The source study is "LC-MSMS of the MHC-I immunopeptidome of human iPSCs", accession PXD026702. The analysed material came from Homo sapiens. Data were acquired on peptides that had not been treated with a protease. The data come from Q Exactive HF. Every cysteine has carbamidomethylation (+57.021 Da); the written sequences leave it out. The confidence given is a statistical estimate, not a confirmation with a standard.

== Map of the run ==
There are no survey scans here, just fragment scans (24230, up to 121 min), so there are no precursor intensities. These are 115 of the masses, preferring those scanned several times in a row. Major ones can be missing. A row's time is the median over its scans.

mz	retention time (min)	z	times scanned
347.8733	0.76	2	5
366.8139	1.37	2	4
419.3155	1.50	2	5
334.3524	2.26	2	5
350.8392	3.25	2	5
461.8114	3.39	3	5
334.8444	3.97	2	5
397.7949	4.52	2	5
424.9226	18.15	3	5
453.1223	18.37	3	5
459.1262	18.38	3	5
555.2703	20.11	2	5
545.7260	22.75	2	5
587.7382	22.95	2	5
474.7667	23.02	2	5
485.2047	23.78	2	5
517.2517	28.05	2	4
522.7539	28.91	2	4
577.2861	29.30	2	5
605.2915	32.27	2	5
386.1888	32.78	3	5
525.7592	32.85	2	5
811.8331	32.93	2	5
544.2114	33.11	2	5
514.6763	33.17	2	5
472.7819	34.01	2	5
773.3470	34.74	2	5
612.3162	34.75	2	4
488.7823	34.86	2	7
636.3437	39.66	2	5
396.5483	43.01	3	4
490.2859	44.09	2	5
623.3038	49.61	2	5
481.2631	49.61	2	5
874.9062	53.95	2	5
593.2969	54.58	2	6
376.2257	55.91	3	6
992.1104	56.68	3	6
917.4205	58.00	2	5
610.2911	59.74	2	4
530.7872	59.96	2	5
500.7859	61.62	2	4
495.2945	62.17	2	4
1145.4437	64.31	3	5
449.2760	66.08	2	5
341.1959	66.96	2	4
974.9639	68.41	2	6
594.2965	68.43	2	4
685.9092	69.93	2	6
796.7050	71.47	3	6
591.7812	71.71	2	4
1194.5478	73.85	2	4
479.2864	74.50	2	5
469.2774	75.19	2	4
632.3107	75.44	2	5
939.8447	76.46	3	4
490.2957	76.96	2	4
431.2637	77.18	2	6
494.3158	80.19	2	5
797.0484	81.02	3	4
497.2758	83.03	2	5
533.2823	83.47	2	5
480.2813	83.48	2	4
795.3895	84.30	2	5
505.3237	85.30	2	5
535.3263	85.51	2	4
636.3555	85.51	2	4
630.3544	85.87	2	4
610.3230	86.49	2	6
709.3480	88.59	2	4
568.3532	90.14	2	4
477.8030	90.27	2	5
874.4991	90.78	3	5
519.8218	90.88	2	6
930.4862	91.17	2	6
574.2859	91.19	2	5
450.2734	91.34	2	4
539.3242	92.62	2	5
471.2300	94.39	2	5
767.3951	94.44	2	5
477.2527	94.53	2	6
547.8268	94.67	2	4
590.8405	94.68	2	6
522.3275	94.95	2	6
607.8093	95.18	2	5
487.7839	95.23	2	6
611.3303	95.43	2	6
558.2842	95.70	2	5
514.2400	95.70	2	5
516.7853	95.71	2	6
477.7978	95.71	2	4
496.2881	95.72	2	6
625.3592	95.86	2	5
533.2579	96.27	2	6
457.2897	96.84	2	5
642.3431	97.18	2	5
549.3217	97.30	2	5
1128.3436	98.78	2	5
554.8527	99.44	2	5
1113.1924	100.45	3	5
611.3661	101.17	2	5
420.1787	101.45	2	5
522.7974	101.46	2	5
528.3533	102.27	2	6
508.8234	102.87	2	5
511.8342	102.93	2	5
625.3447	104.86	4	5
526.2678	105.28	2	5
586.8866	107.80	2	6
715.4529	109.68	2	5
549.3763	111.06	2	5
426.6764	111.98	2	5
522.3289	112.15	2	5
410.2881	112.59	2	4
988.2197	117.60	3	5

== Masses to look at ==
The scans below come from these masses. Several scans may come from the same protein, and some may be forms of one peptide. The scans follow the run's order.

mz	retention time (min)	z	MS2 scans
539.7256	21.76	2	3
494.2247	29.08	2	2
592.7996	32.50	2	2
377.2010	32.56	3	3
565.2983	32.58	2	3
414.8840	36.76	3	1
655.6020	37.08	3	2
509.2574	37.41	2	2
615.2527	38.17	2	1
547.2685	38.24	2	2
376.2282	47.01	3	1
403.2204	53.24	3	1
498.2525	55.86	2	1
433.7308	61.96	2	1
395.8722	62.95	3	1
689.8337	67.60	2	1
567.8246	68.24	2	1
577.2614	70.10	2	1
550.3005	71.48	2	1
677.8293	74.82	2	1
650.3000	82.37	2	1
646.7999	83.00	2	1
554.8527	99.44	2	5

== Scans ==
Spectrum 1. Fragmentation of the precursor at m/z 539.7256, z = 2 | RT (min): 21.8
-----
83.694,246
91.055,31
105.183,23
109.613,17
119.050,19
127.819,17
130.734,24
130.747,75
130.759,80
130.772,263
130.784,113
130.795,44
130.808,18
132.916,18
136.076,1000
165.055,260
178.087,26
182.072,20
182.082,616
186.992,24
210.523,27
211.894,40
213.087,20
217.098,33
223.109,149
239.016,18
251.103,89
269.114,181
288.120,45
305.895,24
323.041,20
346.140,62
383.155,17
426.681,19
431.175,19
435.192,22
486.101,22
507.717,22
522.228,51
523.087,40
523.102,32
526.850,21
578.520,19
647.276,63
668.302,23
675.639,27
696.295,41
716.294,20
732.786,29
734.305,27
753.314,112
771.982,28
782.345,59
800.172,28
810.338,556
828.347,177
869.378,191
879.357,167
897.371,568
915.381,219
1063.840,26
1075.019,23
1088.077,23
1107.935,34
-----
Peak identities: 182.082: y1 +Y; 269.114: y2 +S; 383.155: y4 +GG; 828.347: y8; 915.381: y9 +S; 251.103: b2 +YS; 522.228: b4 +DR; 696.295: b6 +SS; 753.314: b7 +G; 810.338: b8 +G; 897.371: b9 +S; 879.357: b9-H2O; 223.109: a2; 668.302: a6; 782.345: a8; 869.378: a9; 136.076: immonium Y
Possible peptides: {"YSDRSSGGSY": "very high"}
Protein: Cold-inducible RNA-binding protein (CIRBP, Q14011)

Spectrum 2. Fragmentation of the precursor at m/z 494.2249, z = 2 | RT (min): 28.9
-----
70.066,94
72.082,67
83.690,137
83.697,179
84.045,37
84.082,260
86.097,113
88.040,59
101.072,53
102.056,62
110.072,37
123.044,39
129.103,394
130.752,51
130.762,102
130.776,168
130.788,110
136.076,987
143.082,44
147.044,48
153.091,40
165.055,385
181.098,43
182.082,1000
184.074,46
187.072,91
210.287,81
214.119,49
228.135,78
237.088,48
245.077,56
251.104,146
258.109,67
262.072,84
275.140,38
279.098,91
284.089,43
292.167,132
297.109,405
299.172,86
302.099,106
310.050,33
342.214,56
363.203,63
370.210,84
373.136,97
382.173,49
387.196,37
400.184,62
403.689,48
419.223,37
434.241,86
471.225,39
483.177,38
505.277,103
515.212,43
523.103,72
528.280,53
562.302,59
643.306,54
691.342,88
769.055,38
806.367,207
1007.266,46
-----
Peak identities: 182.082: y1 +Y; 297.109: y2 +D; 483.177: y4 +GE; 292.167: b2 +YK; 363.203: b3 +A; 434.241: b4 +A; 505.277: b5 +A; 562.302: b6 +G; 691.342: b7 +E; 806.367: b8 +D; 403.689: b8++; 279.098: y2-H2O; 275.140: b2-NH3; 143.082: internal AA; 187.072: internal GE; 214.119: internal AAA; 245.077: internal ED; 258.109: internal AGE; 284.089: internal GED-H2O; 302.099: internal GED; 342.214: internal KAAA; 373.136: internal AGED; 84.045: immonium E-H2O; 84.082: immonium K-NH3; 88.040: immonium D; 102.056: immonium E; 136.076: immonium Y
Possible peptides: {"YKAAAGEDY": "very high"}
Protein: Tryptophan--tRNA ligase, cytoplasmic (WARS1, P23381)

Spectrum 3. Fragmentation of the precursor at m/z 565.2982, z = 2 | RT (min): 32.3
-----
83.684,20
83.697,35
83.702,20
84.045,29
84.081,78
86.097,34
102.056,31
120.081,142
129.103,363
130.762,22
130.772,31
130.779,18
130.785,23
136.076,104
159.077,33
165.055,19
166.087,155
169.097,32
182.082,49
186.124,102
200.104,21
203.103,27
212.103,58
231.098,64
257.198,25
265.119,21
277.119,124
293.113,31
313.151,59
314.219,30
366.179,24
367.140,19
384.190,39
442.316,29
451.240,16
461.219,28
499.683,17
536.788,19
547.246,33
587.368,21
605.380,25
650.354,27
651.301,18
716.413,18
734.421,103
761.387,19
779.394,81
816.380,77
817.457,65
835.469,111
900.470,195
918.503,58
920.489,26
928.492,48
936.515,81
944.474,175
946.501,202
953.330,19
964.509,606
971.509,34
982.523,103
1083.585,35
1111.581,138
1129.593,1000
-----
Peak identities: 166.087: y1 +F; 816.380: y6; 944.474: y7 +K; 536.788: y8++ +K; 186.124: b2 +GK; 314.219: b3 +K; 442.316: b4 +K; 605.380: b5 +Y; 734.421: b6 +E; 835.469: b7 +T; 964.509: b8 +E; 277.119: y2-H2O; 169.097: b2-NH3; 587.368: b5-H2O; 716.413: b6-H2O; 817.457: b7-H2O; 946.501: b8-H2O; 936.515: a8; 1129.593: prec; 203.103: internal ET-CO; 231.098: internal ET; 257.198: internal KK; 265.119: internal YE-CO; 293.113: internal YE; 84.045: immonium E-H2O; 84.081: immonium K-NH3; 102.056: immonium E; 120.081: immonium F; 136.076: immonium Y
Possible peptides: {"GKKKYETEF": "very high"}
Protein: Sodium-coupled neutral amino acid symporter 2 (SLC38A2, Q96QD8)

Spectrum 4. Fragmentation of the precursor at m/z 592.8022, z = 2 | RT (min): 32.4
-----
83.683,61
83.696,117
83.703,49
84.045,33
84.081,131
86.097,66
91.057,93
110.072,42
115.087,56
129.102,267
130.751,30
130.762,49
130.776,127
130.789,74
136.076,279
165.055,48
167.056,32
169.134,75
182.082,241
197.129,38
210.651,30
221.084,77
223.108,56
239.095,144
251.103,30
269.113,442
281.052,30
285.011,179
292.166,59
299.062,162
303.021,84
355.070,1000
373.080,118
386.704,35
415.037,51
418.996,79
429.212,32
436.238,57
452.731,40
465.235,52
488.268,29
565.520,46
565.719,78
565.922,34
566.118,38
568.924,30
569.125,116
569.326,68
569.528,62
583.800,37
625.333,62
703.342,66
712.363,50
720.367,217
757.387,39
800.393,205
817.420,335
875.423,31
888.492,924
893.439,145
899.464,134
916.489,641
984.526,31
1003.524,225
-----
Peak identities: 182.082: y1 +Y; 269.113: y2 +S; 465.235: y4 +PV; 893.439: y8; 292.166: b2 +YK; 720.367: b6; 817.420: b7 +P; 916.489: b8 +V; 1003.524: b9 +S; 251.103: y2-H2O; 875.423: y8-H2O; 703.342: b6-NH3; 800.393: b7-NH3; 899.464: b8-NH3; 888.492: a8; 583.800: prec-H2O++; 429.212: internal KGEN; 84.045: immonium E-H2O; 84.081: immonium K-NH3; 136.076: immonium Y
Possible peptides: {"YKKGENPVSY": "very high"}
Protein: Thioredoxin domain-containing protein 16 (TXNDC16, Q9P2K2)

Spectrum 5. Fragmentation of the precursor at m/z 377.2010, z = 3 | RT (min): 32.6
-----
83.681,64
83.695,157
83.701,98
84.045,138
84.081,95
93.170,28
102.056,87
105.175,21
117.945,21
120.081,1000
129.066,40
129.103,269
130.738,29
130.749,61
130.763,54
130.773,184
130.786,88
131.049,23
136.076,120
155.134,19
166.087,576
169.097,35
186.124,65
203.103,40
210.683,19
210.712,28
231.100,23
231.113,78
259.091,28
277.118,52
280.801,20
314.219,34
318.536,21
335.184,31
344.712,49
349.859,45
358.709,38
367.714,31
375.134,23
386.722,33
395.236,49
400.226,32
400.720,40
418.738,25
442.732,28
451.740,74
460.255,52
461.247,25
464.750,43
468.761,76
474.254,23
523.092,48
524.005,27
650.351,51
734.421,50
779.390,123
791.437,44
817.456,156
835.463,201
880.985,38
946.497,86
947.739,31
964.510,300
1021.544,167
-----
Same neutral mass as scan 3, in a different charge state and at about the same time. The peaks in common include scan 3's b2, b3, b6, b7, b8 and y1.
Peak identities: 166.087: y1 +F; 186.124: b2 +GK; 314.219: b3 +K; 734.421: b6 +KYE; 367.714: b6++; 835.463: b7 +T; 964.510: b8 +E; 277.118: y2-H2O; 169.097: b2-NH3; 358.709: b6-H2O++; 817.456: b7-H2O; 946.497: b8-H2O; 203.103: internal ET-CO; 231.100: internal ET; 84.045: immonium E-H2O; 84.081: immonium K-NH3; 102.056: immonium E; 120.081: immonium F; 136.076: immonium Y
Possible peptides: {"GKKKYETEF": "very high"}
Protein: Sodium-coupled neutral amino acid symporter 2 (SLC38A2, Q96QD8)

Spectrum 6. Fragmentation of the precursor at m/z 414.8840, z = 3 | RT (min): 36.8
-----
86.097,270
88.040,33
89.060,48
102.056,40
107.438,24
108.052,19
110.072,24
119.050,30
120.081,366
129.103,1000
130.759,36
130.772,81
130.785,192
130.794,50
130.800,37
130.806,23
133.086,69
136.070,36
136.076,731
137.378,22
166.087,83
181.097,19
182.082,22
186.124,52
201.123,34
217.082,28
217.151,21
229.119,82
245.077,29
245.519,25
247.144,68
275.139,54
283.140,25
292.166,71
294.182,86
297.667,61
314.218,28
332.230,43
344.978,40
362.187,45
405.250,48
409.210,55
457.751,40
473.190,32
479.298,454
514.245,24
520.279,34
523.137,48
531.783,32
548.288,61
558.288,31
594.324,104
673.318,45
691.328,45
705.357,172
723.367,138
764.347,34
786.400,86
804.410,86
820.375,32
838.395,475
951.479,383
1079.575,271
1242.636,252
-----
Peak identities: 166.087: y1 +F; 294.182: y2 +K; 479.298: y4 +GK; 594.324: y5 +D; 297.667: y5++; 723.367: y6 +E; 362.187: y6++; 838.395: y7 +D; 951.479: y8 +I; 1079.575: y9 +K; 292.166: b2 +YK; 405.250: b3 +I; 520.279: b4 +D; 764.347: b6 +ED; 705.357: y6-H2O; 531.783: y9-NH3++; 275.139: b2-NH3; 409.210: prec-NH3+++; 1242.636: prec; 186.124: internal GK; 201.123: internal ID-CO; 217.082: internal DE-CO; 229.119: internal ID; 245.077: internal DE; 314.218: internal GKK; 473.190: internal IDED; 86.097: immonium L/I; 88.040: immonium D; 102.056: immonium E; 120.081: immonium F; 136.076: immonium Y
Possible peptides: {"YKIDEDGKKF": "very high"}
Protein: Eukaryotic translation initiation factor 3 subunit G (EIF3G, O75821)

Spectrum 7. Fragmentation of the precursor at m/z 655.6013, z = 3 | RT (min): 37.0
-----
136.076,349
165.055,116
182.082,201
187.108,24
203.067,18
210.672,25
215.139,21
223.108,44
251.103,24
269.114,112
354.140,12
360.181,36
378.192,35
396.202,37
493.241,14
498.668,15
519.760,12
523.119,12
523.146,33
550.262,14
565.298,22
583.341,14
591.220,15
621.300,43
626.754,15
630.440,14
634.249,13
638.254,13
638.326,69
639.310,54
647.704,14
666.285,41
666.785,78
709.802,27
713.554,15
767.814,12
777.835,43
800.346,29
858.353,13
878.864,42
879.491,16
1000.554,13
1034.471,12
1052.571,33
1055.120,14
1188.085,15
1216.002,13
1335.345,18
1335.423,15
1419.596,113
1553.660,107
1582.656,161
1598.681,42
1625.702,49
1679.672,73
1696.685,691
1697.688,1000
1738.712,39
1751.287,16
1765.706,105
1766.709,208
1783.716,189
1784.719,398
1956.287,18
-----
Compared with scan 1, the neutral mass is about 886.35 Da heavier. The peaks in common include scan 1's b2, y1 and y2. Moved by the same mass: that scan's b8 to 1696.685 (b15 here), b9 to 1783.716 (b16 here).
Peak identities: 182.082: y1 +Y; 269.114: y2 +S; 800.346: y14++; 251.103: b2 +YS; 666.285: b12++; 709.802: b13++ +S; 1696.685: b15 +YD; 1783.716: b16 +S; 1582.656: y14-NH3; 1679.672: b15-NH3; 1765.706: b16-H2O; 223.108: a2; 203.067: internal SD; 136.076: immonium Y; 1697.688: b15 isotope; 1766.709: b16-H2O isotope; 1784.719: b16 isotope
Possible peptides: {"YSDRSSGGSYRDSYDSY": "high"}
Protein: Cold-inducible RNA-binding protein (CIRBP, Q14011)

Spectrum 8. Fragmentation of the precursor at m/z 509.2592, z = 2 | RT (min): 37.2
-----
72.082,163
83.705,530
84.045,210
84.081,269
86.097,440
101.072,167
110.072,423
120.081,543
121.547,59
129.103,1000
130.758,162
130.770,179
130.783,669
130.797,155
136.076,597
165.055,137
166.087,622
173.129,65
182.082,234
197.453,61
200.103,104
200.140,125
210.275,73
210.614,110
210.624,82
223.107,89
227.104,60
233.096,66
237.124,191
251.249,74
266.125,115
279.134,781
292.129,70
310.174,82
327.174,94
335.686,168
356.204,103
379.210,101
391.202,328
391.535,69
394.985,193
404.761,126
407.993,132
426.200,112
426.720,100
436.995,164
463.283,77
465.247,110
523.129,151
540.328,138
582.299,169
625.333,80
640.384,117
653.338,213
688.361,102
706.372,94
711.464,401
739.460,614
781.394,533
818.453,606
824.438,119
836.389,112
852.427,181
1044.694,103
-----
Peak identities: 166.087: y1 +F; 237.124: y2 +A; 200.103: b2 +AQ; 356.204: b3 +R; 582.299: b5 +PE; 653.338: b6 +A; 327.174: b6++; 781.394: b7 +Q; 391.202: b7++; 852.427: b8 +A; 426.720: b8++; 824.438: a8; 426.200: internal PEAQ; 84.045: immonium E-H2O; 101.072: immonium Q; 120.081: immonium F
Possible peptides: {"AQRPEAQAF": "very high"}
Protein: Cerebral cavernous malformations 2 protein-like (CCM2L, Q9NUG4)

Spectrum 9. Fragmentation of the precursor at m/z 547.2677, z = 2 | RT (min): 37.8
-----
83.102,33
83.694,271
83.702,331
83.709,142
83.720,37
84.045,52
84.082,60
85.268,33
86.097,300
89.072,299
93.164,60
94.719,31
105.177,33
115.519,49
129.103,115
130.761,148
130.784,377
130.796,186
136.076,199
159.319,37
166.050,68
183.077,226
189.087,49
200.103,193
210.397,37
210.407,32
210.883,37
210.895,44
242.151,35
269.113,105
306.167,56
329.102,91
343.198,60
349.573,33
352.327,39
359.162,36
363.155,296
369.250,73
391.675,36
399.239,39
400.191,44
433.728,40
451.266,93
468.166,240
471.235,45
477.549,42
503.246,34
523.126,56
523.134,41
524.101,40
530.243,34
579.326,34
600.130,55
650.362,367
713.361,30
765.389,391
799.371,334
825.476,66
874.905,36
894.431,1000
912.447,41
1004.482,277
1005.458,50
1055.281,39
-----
Peak identities: 451.266: y3 +RLY; 579.326: y4 +Q; 650.362: y5 +A; 765.389: y6 +D; 894.431: y7 +E; 200.103: b2 +AQ; 799.371: b7; 400.191: b7++; 912.447: b8 +L; 1004.482: y8-H2O; 1005.458: y8-NH3; 183.077: b2-NH3; 391.675: b7-NH3++; 471.235: internal DAQR; 84.045: immonium E-H2O; 86.097: immonium L/I; 136.076: immonium Y
Possible peptides: {"AQEDAQRLY": "very high"}
Protein: Annexin A7 (ANXA7, P20073)

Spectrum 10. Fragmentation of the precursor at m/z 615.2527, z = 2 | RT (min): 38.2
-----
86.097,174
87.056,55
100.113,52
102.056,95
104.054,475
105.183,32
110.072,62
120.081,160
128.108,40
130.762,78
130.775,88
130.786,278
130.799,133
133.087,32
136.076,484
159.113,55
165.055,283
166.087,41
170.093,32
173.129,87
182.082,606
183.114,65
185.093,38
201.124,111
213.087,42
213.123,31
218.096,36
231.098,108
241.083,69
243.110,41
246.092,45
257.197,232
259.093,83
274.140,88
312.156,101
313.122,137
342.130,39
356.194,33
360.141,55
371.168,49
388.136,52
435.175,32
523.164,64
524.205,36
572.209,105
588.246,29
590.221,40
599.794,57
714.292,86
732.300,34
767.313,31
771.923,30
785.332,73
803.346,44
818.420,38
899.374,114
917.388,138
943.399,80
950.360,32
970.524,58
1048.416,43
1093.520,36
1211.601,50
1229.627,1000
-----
Peak identities: 182.082: y1 +Y; 313.122: y2 +M; 201.124: b2 +VT; 588.246: b5 +EEE; 732.300: b7 +GS; 803.346: b8 +A; 917.388: b9 +N; 1048.416: b10 +M; 183.114: b2-H2O; 312.156: b3-H2O; 714.292: b7-H2O; 785.332: b8-H2O; 899.374: b9-H2O; 173.129: a2; 342.130: internal TEE-H2O; 360.141: internal TEE; 388.136: internal EEE; 87.056: immonium N; 102.056: immonium E; 104.054: immonium M; 136.076: immonium Y
Possible peptides: {"VTEEEGSANMY": "very high"}
Protein: Pseudouridylate synthase PUS7L (PUS7L, Q9H0K6)

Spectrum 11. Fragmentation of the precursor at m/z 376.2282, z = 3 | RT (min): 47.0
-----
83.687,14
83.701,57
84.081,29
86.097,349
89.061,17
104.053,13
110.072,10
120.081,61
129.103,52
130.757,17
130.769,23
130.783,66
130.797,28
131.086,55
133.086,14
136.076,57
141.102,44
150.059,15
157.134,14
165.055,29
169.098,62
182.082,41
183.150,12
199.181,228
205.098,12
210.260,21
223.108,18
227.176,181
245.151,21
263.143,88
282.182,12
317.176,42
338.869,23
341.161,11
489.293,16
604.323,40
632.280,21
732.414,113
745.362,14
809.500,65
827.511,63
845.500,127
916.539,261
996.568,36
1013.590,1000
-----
Peak identities: 205.098: y1 +W; 489.293: y3 +RK; 245.151: y3++; 604.323: y4 +D; 732.414: y5 +K; 845.500: y6 +L; 916.539: y7 +A; 1013.590: y8 +P; 282.182: b3 +LPA; 996.568: y8-NH3; 183.150: a2; 141.102: internal PA-CO; 169.098: internal PA; 84.081: immonium K-NH3; 86.097: immonium L/I
Possible peptides: {"LPALKDRKW": "very high"}
Protein: ADP-ribosylation factor-like protein 1 (ARL1, P40616)

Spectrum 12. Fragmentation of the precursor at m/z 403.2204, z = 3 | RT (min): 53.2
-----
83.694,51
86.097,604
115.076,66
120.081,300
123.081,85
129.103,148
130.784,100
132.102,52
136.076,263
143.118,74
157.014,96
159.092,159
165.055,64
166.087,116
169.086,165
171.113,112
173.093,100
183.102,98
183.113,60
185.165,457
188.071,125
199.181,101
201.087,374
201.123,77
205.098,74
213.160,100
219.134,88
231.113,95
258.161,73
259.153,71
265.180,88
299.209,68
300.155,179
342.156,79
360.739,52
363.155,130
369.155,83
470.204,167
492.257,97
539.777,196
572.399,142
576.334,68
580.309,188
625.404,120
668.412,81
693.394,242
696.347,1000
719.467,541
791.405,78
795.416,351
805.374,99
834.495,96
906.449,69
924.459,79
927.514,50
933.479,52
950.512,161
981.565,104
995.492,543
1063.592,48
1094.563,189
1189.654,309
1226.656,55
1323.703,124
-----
Peak identities: 205.098: y1 +W; 342.156: y2 +H; 696.347: y5 +PKE; 795.416: y6 +V; 924.459: y7 +E; 995.492: y8 +A; 1094.563: y9 +V; 213.160: b2 +LV; 906.449: y7-H2O; 185.165: a2; 300.155: internal VAE; 492.257: internal PKEH; 86.097: immonium L/I; 159.092: immonium W
Possible peptides: {"LVAEVPKEHW": "very high"}
Protein: Diamine acetyltransferase 1 (SAT1, P21673)

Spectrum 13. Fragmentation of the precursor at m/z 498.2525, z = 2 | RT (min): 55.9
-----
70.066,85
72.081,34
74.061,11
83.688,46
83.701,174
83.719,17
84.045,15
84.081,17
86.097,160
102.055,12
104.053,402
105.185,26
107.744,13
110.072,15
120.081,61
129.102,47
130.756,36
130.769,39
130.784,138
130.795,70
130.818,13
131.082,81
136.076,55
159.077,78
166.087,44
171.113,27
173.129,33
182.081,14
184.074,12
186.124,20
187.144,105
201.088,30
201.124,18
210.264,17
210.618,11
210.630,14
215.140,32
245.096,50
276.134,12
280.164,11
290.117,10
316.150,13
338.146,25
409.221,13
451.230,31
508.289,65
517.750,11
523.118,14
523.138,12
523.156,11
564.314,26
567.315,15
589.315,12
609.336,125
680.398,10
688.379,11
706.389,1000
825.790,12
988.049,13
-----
Peak identities: 166.087: y1 +F; 409.221: y3 +RS; 508.289: y4 +V; 609.336: y5 +T; 706.389: y6 +P; 159.077: b2 +SA; 290.117: b3 +M; 688.379: y6-H2O; 131.082: a2; 173.129: internal TV-CO; 201.124: internal TV; 70.066: immonium P; 72.081: immonium V; 74.061: immonium T; 104.053: immonium M; 120.081: immonium F
Possible peptides: {"SAMPTVRSF": "very high"}
Protein: Antigen peptide transporter 1 (TAP1, Q03518)

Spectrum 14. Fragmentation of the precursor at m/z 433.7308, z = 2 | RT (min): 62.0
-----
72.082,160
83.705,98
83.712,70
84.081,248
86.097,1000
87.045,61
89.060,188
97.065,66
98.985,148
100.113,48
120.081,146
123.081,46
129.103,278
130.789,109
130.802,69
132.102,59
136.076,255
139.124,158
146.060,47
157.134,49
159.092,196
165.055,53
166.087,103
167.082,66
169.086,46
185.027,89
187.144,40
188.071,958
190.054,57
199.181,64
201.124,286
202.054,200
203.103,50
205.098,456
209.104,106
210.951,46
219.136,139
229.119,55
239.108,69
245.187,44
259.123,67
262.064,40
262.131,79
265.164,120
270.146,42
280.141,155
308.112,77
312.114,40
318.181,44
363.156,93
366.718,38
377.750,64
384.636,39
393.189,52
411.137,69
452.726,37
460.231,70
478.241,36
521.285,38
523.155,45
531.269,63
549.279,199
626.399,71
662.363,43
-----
Peak identities: 205.098: y1 +W; 318.181: y2 +L; 209.104: b2 +HA; 280.141: b3 +A; 478.241: b5 +PT; 549.279: b6 +A; 662.363: b7 +L; 262.131: b3-H2O; 460.231: b5-H2O; 531.269: b6-H2O; 521.285: a6; 270.146: internal APT; 86.097: immonium L/I; 159.092: immonium W
Possible peptides: {"HAAPTALW": "very high"}
Protein: Genetic suppressor element 1 (GSE1, Q14687)

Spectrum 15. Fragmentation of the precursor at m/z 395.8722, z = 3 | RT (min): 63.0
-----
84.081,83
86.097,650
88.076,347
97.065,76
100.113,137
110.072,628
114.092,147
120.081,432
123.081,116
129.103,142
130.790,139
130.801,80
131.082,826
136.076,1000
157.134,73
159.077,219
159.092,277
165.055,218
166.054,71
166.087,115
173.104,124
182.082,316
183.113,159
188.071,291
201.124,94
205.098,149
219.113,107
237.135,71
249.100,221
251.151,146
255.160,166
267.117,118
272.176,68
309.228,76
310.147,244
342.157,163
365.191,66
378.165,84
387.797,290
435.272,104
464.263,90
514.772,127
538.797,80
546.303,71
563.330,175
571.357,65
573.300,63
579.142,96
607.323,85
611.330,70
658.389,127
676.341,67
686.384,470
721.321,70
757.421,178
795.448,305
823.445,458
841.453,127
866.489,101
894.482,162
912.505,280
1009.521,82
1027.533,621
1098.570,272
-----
Peak identities: 205.098: y1 +W; 342.157: y2 +H; 912.505: y7; 1027.533: y8 +D; 1098.570: y9 +A; 159.077: b2 +SA; 1009.521: y8-H2O; 131.082: a2; 86.097: immonium L/I; 110.072: immonium H; 159.092: immonium W
Possible peptides: {"SADSTRLLHW": "very high"}
Protein: Antigen peptide transporter 1 (TAP1, Q03518)

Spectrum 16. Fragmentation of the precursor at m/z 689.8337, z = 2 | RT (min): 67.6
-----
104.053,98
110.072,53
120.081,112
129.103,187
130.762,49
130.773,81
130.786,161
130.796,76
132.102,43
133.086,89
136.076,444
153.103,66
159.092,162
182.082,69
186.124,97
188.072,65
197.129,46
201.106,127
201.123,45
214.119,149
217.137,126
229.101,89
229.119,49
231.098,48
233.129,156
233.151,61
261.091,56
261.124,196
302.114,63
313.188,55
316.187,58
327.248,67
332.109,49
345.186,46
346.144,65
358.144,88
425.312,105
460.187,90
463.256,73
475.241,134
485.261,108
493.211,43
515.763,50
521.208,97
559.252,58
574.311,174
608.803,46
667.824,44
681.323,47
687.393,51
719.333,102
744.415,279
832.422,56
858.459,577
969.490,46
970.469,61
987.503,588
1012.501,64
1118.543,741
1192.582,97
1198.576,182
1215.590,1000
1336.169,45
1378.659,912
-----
Peak identities: 475.241: y3 +RNW; 574.311: y4 +V; 687.393: y5 +I; 744.415: y6 +G; 858.459: y7 +N; 987.503: y8 +E; 1118.543: y9 +M; 1215.590: y10 +P; 261.124: b2 +YP; 521.208: b4 +ME; 302.114: y2-NH3; 969.490: y8-H2O; 970.469: y8-NH3; 1198.576: y10-NH3; 233.129: a2; 493.211: a4; 681.323: prec-NH3++; 1378.659: prec; 201.106: internal PM-CO; 229.101: internal PM; 261.091: internal ME; 358.144: internal PME; 104.053: immonium M; 136.076: immonium Y; 159.092: immonium W
Possible peptides: {"YPMENGIVRNW": "very high"}
Protein: Actin-related protein 2 (ACTR2, P61160)

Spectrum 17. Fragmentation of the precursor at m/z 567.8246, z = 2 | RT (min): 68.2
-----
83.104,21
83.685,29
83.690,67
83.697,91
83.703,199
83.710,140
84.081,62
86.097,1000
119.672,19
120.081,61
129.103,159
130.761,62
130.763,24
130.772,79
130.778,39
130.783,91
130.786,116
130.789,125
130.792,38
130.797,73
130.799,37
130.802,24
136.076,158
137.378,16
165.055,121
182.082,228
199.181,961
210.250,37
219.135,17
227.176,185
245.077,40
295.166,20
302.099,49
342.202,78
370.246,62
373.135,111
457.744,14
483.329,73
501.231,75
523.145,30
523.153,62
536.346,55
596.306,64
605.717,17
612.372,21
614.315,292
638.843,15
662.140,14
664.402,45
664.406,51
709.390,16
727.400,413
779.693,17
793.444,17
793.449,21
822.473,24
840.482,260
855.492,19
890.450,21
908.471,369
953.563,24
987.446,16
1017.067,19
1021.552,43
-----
Peak identities: 182.082: y1 +Y; 295.166: y2 +L; 536.346: y4 +KL; 664.402: y6 +GA; 793.444: y7 +E; 908.471: y8 +D; 1021.552: y9 +L; 227.176: b2 +LL; 342.202: b3 +D; 727.400: b7; 840.482: b8 +L; 953.563: b9 +L; 890.450: y8-H2O; 709.390: b7-H2O; 822.473: b8-H2O; 199.181: a2; 245.077: internal DE; 302.099: internal DEG; 370.246: internal GAKL; 373.135: internal DEGA; 84.081: immonium K-NH3; 86.097: immonium L/I; 136.076: immonium Y
Possible peptides: {"LLDEGAKLLY": "very high"}
Protein: NACHT, LRR and PYD domains-containing protein 2 (NLRP2, Q9NX02)

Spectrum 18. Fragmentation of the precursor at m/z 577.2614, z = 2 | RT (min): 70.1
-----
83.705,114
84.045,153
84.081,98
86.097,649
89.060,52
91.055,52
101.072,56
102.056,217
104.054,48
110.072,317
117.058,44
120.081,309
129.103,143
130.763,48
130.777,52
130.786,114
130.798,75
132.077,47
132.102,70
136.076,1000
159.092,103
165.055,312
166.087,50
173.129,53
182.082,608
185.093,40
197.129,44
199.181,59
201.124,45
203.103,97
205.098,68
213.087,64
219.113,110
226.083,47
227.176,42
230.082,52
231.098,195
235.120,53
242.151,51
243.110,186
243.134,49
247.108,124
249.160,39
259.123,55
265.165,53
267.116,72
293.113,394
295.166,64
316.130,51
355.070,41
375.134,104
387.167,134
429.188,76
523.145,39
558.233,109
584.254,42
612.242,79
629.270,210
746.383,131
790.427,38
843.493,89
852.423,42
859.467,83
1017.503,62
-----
Peak identities: 182.082: y1 +Y; 243.110: b2 +NQ; 429.188: b3 +W; 558.233: b4 +E; 629.270: b5 +A; 293.113: y2-H2O; 226.083: b2-NH3; 612.242: b5-NH3; 203.103: internal TE-CO; 213.087: internal TE-H2O; 231.098: internal TE; 316.130: internal WE; 387.167: internal WEA; 84.045: immonium E-H2O; 86.097: immonium L/I; 101.072: immonium Q; 102.056: immonium E; 136.076: immonium Y; 159.092: immonium W
Possible peptides: {"NQWEALTEY": "very high"}
Protein: Transformation/transcription domain-associated protein (TRRAP, Q9Y4A5)

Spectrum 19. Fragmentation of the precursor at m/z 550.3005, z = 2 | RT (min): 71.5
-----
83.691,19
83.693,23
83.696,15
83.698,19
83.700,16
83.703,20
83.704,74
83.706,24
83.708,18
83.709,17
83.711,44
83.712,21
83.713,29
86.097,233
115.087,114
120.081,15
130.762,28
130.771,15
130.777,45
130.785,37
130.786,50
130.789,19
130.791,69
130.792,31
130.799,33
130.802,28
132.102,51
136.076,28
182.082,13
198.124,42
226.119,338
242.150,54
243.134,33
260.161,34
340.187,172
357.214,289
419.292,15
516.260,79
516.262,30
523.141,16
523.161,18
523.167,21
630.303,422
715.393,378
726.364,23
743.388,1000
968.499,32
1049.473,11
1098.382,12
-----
Peak identities: 132.102: y1 +L; 260.161: y2 +Q; 357.214: y3 +P; 516.260: b4; 630.303: b5 +N; 743.388: b6 +L; 968.499: b8 +PQ; 242.150: y2-H2O; 243.134: y2-NH3; 340.187: y3-NH3; 726.364: b6-NH3; 715.393: a6; 198.124: internal PQ-CO; 226.119: internal PQ; 86.097: immonium L/I
Possible peptides: {"RLMDNLPQL": "very high"}
Protein: Interleukin-17 receptor D (IL17RD, Q8NFM7)

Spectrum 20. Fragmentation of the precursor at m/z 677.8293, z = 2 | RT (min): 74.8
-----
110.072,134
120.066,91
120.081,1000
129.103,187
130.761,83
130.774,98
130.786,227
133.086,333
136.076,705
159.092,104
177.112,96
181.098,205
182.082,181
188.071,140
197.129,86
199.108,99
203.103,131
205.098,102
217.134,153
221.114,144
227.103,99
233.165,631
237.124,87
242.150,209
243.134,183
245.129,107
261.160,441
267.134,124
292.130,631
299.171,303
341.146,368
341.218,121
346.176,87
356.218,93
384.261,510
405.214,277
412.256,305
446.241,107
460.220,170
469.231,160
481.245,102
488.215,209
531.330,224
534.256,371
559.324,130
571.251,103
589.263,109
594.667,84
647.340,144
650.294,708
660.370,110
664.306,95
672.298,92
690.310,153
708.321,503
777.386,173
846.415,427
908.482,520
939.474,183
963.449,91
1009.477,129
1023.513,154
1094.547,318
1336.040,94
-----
Peak identities: 120.066: y1 +T; 221.114: y2 +T; 708.321: y6; 292.130: b2 +YQ; 405.214: b3 +L; 534.256: b4 +E; 647.340: b5 +I; 203.103: y2-H2O; 690.310: y6-H2O; 341.146: internal PEN; 356.218: internal LEI; 469.231: internal EIPE; 488.215: internal PENF; 589.263: internal PENFT; 120.081: immonium F; 136.076: immonium Y
Possible peptides: {"YQLEIPENFTT": "high"}
Probable co-eluting peptide: FPTYPVPHYSF, charge 2, m/z 677.83; its peaks: 245.129: b2; 346.176: b3; 650.294: y5; 846.415: y7; 939.474: b8; 1009.477: y8

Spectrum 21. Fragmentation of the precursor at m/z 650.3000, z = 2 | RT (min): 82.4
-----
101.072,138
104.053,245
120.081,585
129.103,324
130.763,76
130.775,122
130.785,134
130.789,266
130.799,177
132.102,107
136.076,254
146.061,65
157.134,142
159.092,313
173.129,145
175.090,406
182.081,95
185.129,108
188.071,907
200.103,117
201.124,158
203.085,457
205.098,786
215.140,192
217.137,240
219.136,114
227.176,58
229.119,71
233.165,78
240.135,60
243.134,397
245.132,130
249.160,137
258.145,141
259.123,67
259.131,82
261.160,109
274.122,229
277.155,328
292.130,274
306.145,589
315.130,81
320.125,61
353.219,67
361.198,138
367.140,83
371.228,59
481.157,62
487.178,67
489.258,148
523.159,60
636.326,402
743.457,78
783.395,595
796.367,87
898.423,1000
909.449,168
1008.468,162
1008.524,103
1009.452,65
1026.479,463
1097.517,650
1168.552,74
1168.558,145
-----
Peak identities: 205.098: y1 +W; 361.198: y2 +R; 489.258: y3 +Q; 636.326: y4 +F; 783.395: y5 +F; 898.423: y6 +D; 1026.479: y7 +Q; 1097.517: y8 +A; 1168.552: y9 +A; 203.085: b2 +MA; 274.122: b3 +A; 1008.468: y7-H2O; 1009.452: y7-NH3; 175.090: a2; 200.103: internal AQ; 315.130: internal AQD; 101.072: immonium Q; 104.053: immonium M; 120.081: immonium F; 159.092: immonium W
Possible peptides: {"MAAQDFFQRW": "very high"}
Protein: AP-2 complex subunit alpha-1 (AP2A1, O95782)

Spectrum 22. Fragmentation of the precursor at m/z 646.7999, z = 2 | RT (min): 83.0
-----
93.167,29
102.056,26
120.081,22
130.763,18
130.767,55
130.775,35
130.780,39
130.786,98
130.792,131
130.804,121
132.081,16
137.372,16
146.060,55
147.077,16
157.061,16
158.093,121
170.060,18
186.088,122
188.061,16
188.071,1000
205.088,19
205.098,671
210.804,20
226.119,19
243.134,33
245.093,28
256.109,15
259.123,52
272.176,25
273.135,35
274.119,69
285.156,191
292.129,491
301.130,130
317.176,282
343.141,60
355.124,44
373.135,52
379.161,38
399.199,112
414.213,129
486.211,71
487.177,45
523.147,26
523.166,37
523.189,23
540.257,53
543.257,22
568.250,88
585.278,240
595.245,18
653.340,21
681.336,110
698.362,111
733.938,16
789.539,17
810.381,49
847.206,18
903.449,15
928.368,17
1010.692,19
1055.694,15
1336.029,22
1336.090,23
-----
Peak identities: 205.098: y1 +W; 292.129: y2 +S; 379.161: y3 +S; 186.088: b2 +NA; 285.156: b3 +V; 399.199: b4 +N; 585.278: b5 +W; 698.362: b6 +I; 274.119: y2-H2O; 568.250: b5-NH3; 681.336: b6-NH3; 810.381: b7-NH3; 158.093: a2; 243.134: internal IE; 273.135: internal NW-CO; 301.130: internal NW; 414.213: internal NWI; 543.257: internal NWIE; 102.056: immonium E
Possible peptides: {"NAVNWIESSSW": "very high"}
Protein: Hydroxymethylglutaryl-CoA synthase, cytoplasmic (HMGCS1, Q01581)

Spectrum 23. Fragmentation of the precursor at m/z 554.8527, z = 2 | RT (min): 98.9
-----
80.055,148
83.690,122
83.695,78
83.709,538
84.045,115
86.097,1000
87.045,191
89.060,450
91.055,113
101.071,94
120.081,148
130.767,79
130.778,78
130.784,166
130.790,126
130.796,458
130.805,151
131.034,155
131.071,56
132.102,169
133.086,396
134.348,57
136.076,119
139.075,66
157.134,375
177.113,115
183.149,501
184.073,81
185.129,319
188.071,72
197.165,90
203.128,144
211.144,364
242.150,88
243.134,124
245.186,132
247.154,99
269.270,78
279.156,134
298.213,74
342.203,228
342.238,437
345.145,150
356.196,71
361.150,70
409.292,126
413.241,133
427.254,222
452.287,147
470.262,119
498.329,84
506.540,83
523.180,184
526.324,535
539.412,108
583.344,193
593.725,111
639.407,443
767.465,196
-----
Peak identities: 132.102: y1 +I; 245.186: y2 +L; 342.238: y3 +P; 185.129: b2 +AL; 298.213: b3 +I; 427.254: b4 +E; 526.324: b5 +V; 639.407: b6 +L; 767.465: b7 +Q; 452.287: y4-H2O; 157.134: a2; 498.329: a5; 342.203: internal IEV; 470.262: internal EVLQ; 84.045: immonium E-H2O; 86.097: immonium L/I; 101.071: immonium Q
Possible peptides: {"ALIEVLQPLI": "very high"}
Protein: Tryptophan--tRNA ligase, cytoplasmic (WARS1, P23381)

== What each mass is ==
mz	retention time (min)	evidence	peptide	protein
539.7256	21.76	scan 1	YSDRSSGGSY	CIRBP
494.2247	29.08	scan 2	YKAAAGEDY	WARS1
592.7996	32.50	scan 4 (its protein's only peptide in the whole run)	YKKGENPVSY	TXNDC16 (rests on one peptide)
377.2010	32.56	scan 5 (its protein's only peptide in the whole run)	GKKKYETEF	SLC38A2 (rests on one peptide)
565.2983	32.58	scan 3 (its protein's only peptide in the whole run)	GKKKYETEF	SLC38A2 (rests on one peptide)
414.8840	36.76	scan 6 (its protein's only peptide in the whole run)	YKIDEDGKKF	EIF3G (rests on one peptide)
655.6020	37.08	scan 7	YSDRSSGGSYRDSYDSY	CIRBP
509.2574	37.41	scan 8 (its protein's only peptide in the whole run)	AQRPEAQAF	CCM2L (rests on one peptide)
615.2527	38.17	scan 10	VTEEEGSANMY	PUS7L
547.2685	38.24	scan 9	AQEDAQRLY	ANXA7
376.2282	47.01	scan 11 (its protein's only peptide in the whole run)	LPALKDRKW	ARL1 (rests on one peptide)
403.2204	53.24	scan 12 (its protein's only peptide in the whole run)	LVAEVPKEHW	SAT1 (rests on one peptide)
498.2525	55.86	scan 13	SAMPTVRSF	TAP1
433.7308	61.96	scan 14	HAAPTALW	GSE1
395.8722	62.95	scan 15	SADSTRLLHW	TAP1
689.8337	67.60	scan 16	YPMENGIVRNW	ACTR2
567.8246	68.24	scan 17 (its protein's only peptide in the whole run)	LLDEGAKLLY	NLRP2 (rests on one peptide)
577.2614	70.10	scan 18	NQWEALTEY	TRRAP
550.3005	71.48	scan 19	RLMDNLPQL	IL17RD
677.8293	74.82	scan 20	YQLEIPENFTT	-
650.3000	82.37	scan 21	MAAQDFFQRW	AP2A1
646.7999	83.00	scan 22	NAVNWIESSSW	HMGCS1
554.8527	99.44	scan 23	ALIEVLQPLI	WARS1

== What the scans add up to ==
- Scans 1 and 7: 2 peptides of Cold-inducible RNA-binding protein (CIRBP, Q14011). These scans cover residues 151-167 of its 172 residues.
- Scans 2 and 23: 2 peptides of Tryptophan--tRNA ligase, cytoplasmic (WARS1, P23381). These scans cover residues 50-58 and 433-442 of its 471 residues.
- Scans 13 and 15: 2 peptides of Antigen peptide transporter 1 (TAP1, Q03518). These scans cover residues 124-133 and 372-380 of its 748 residues.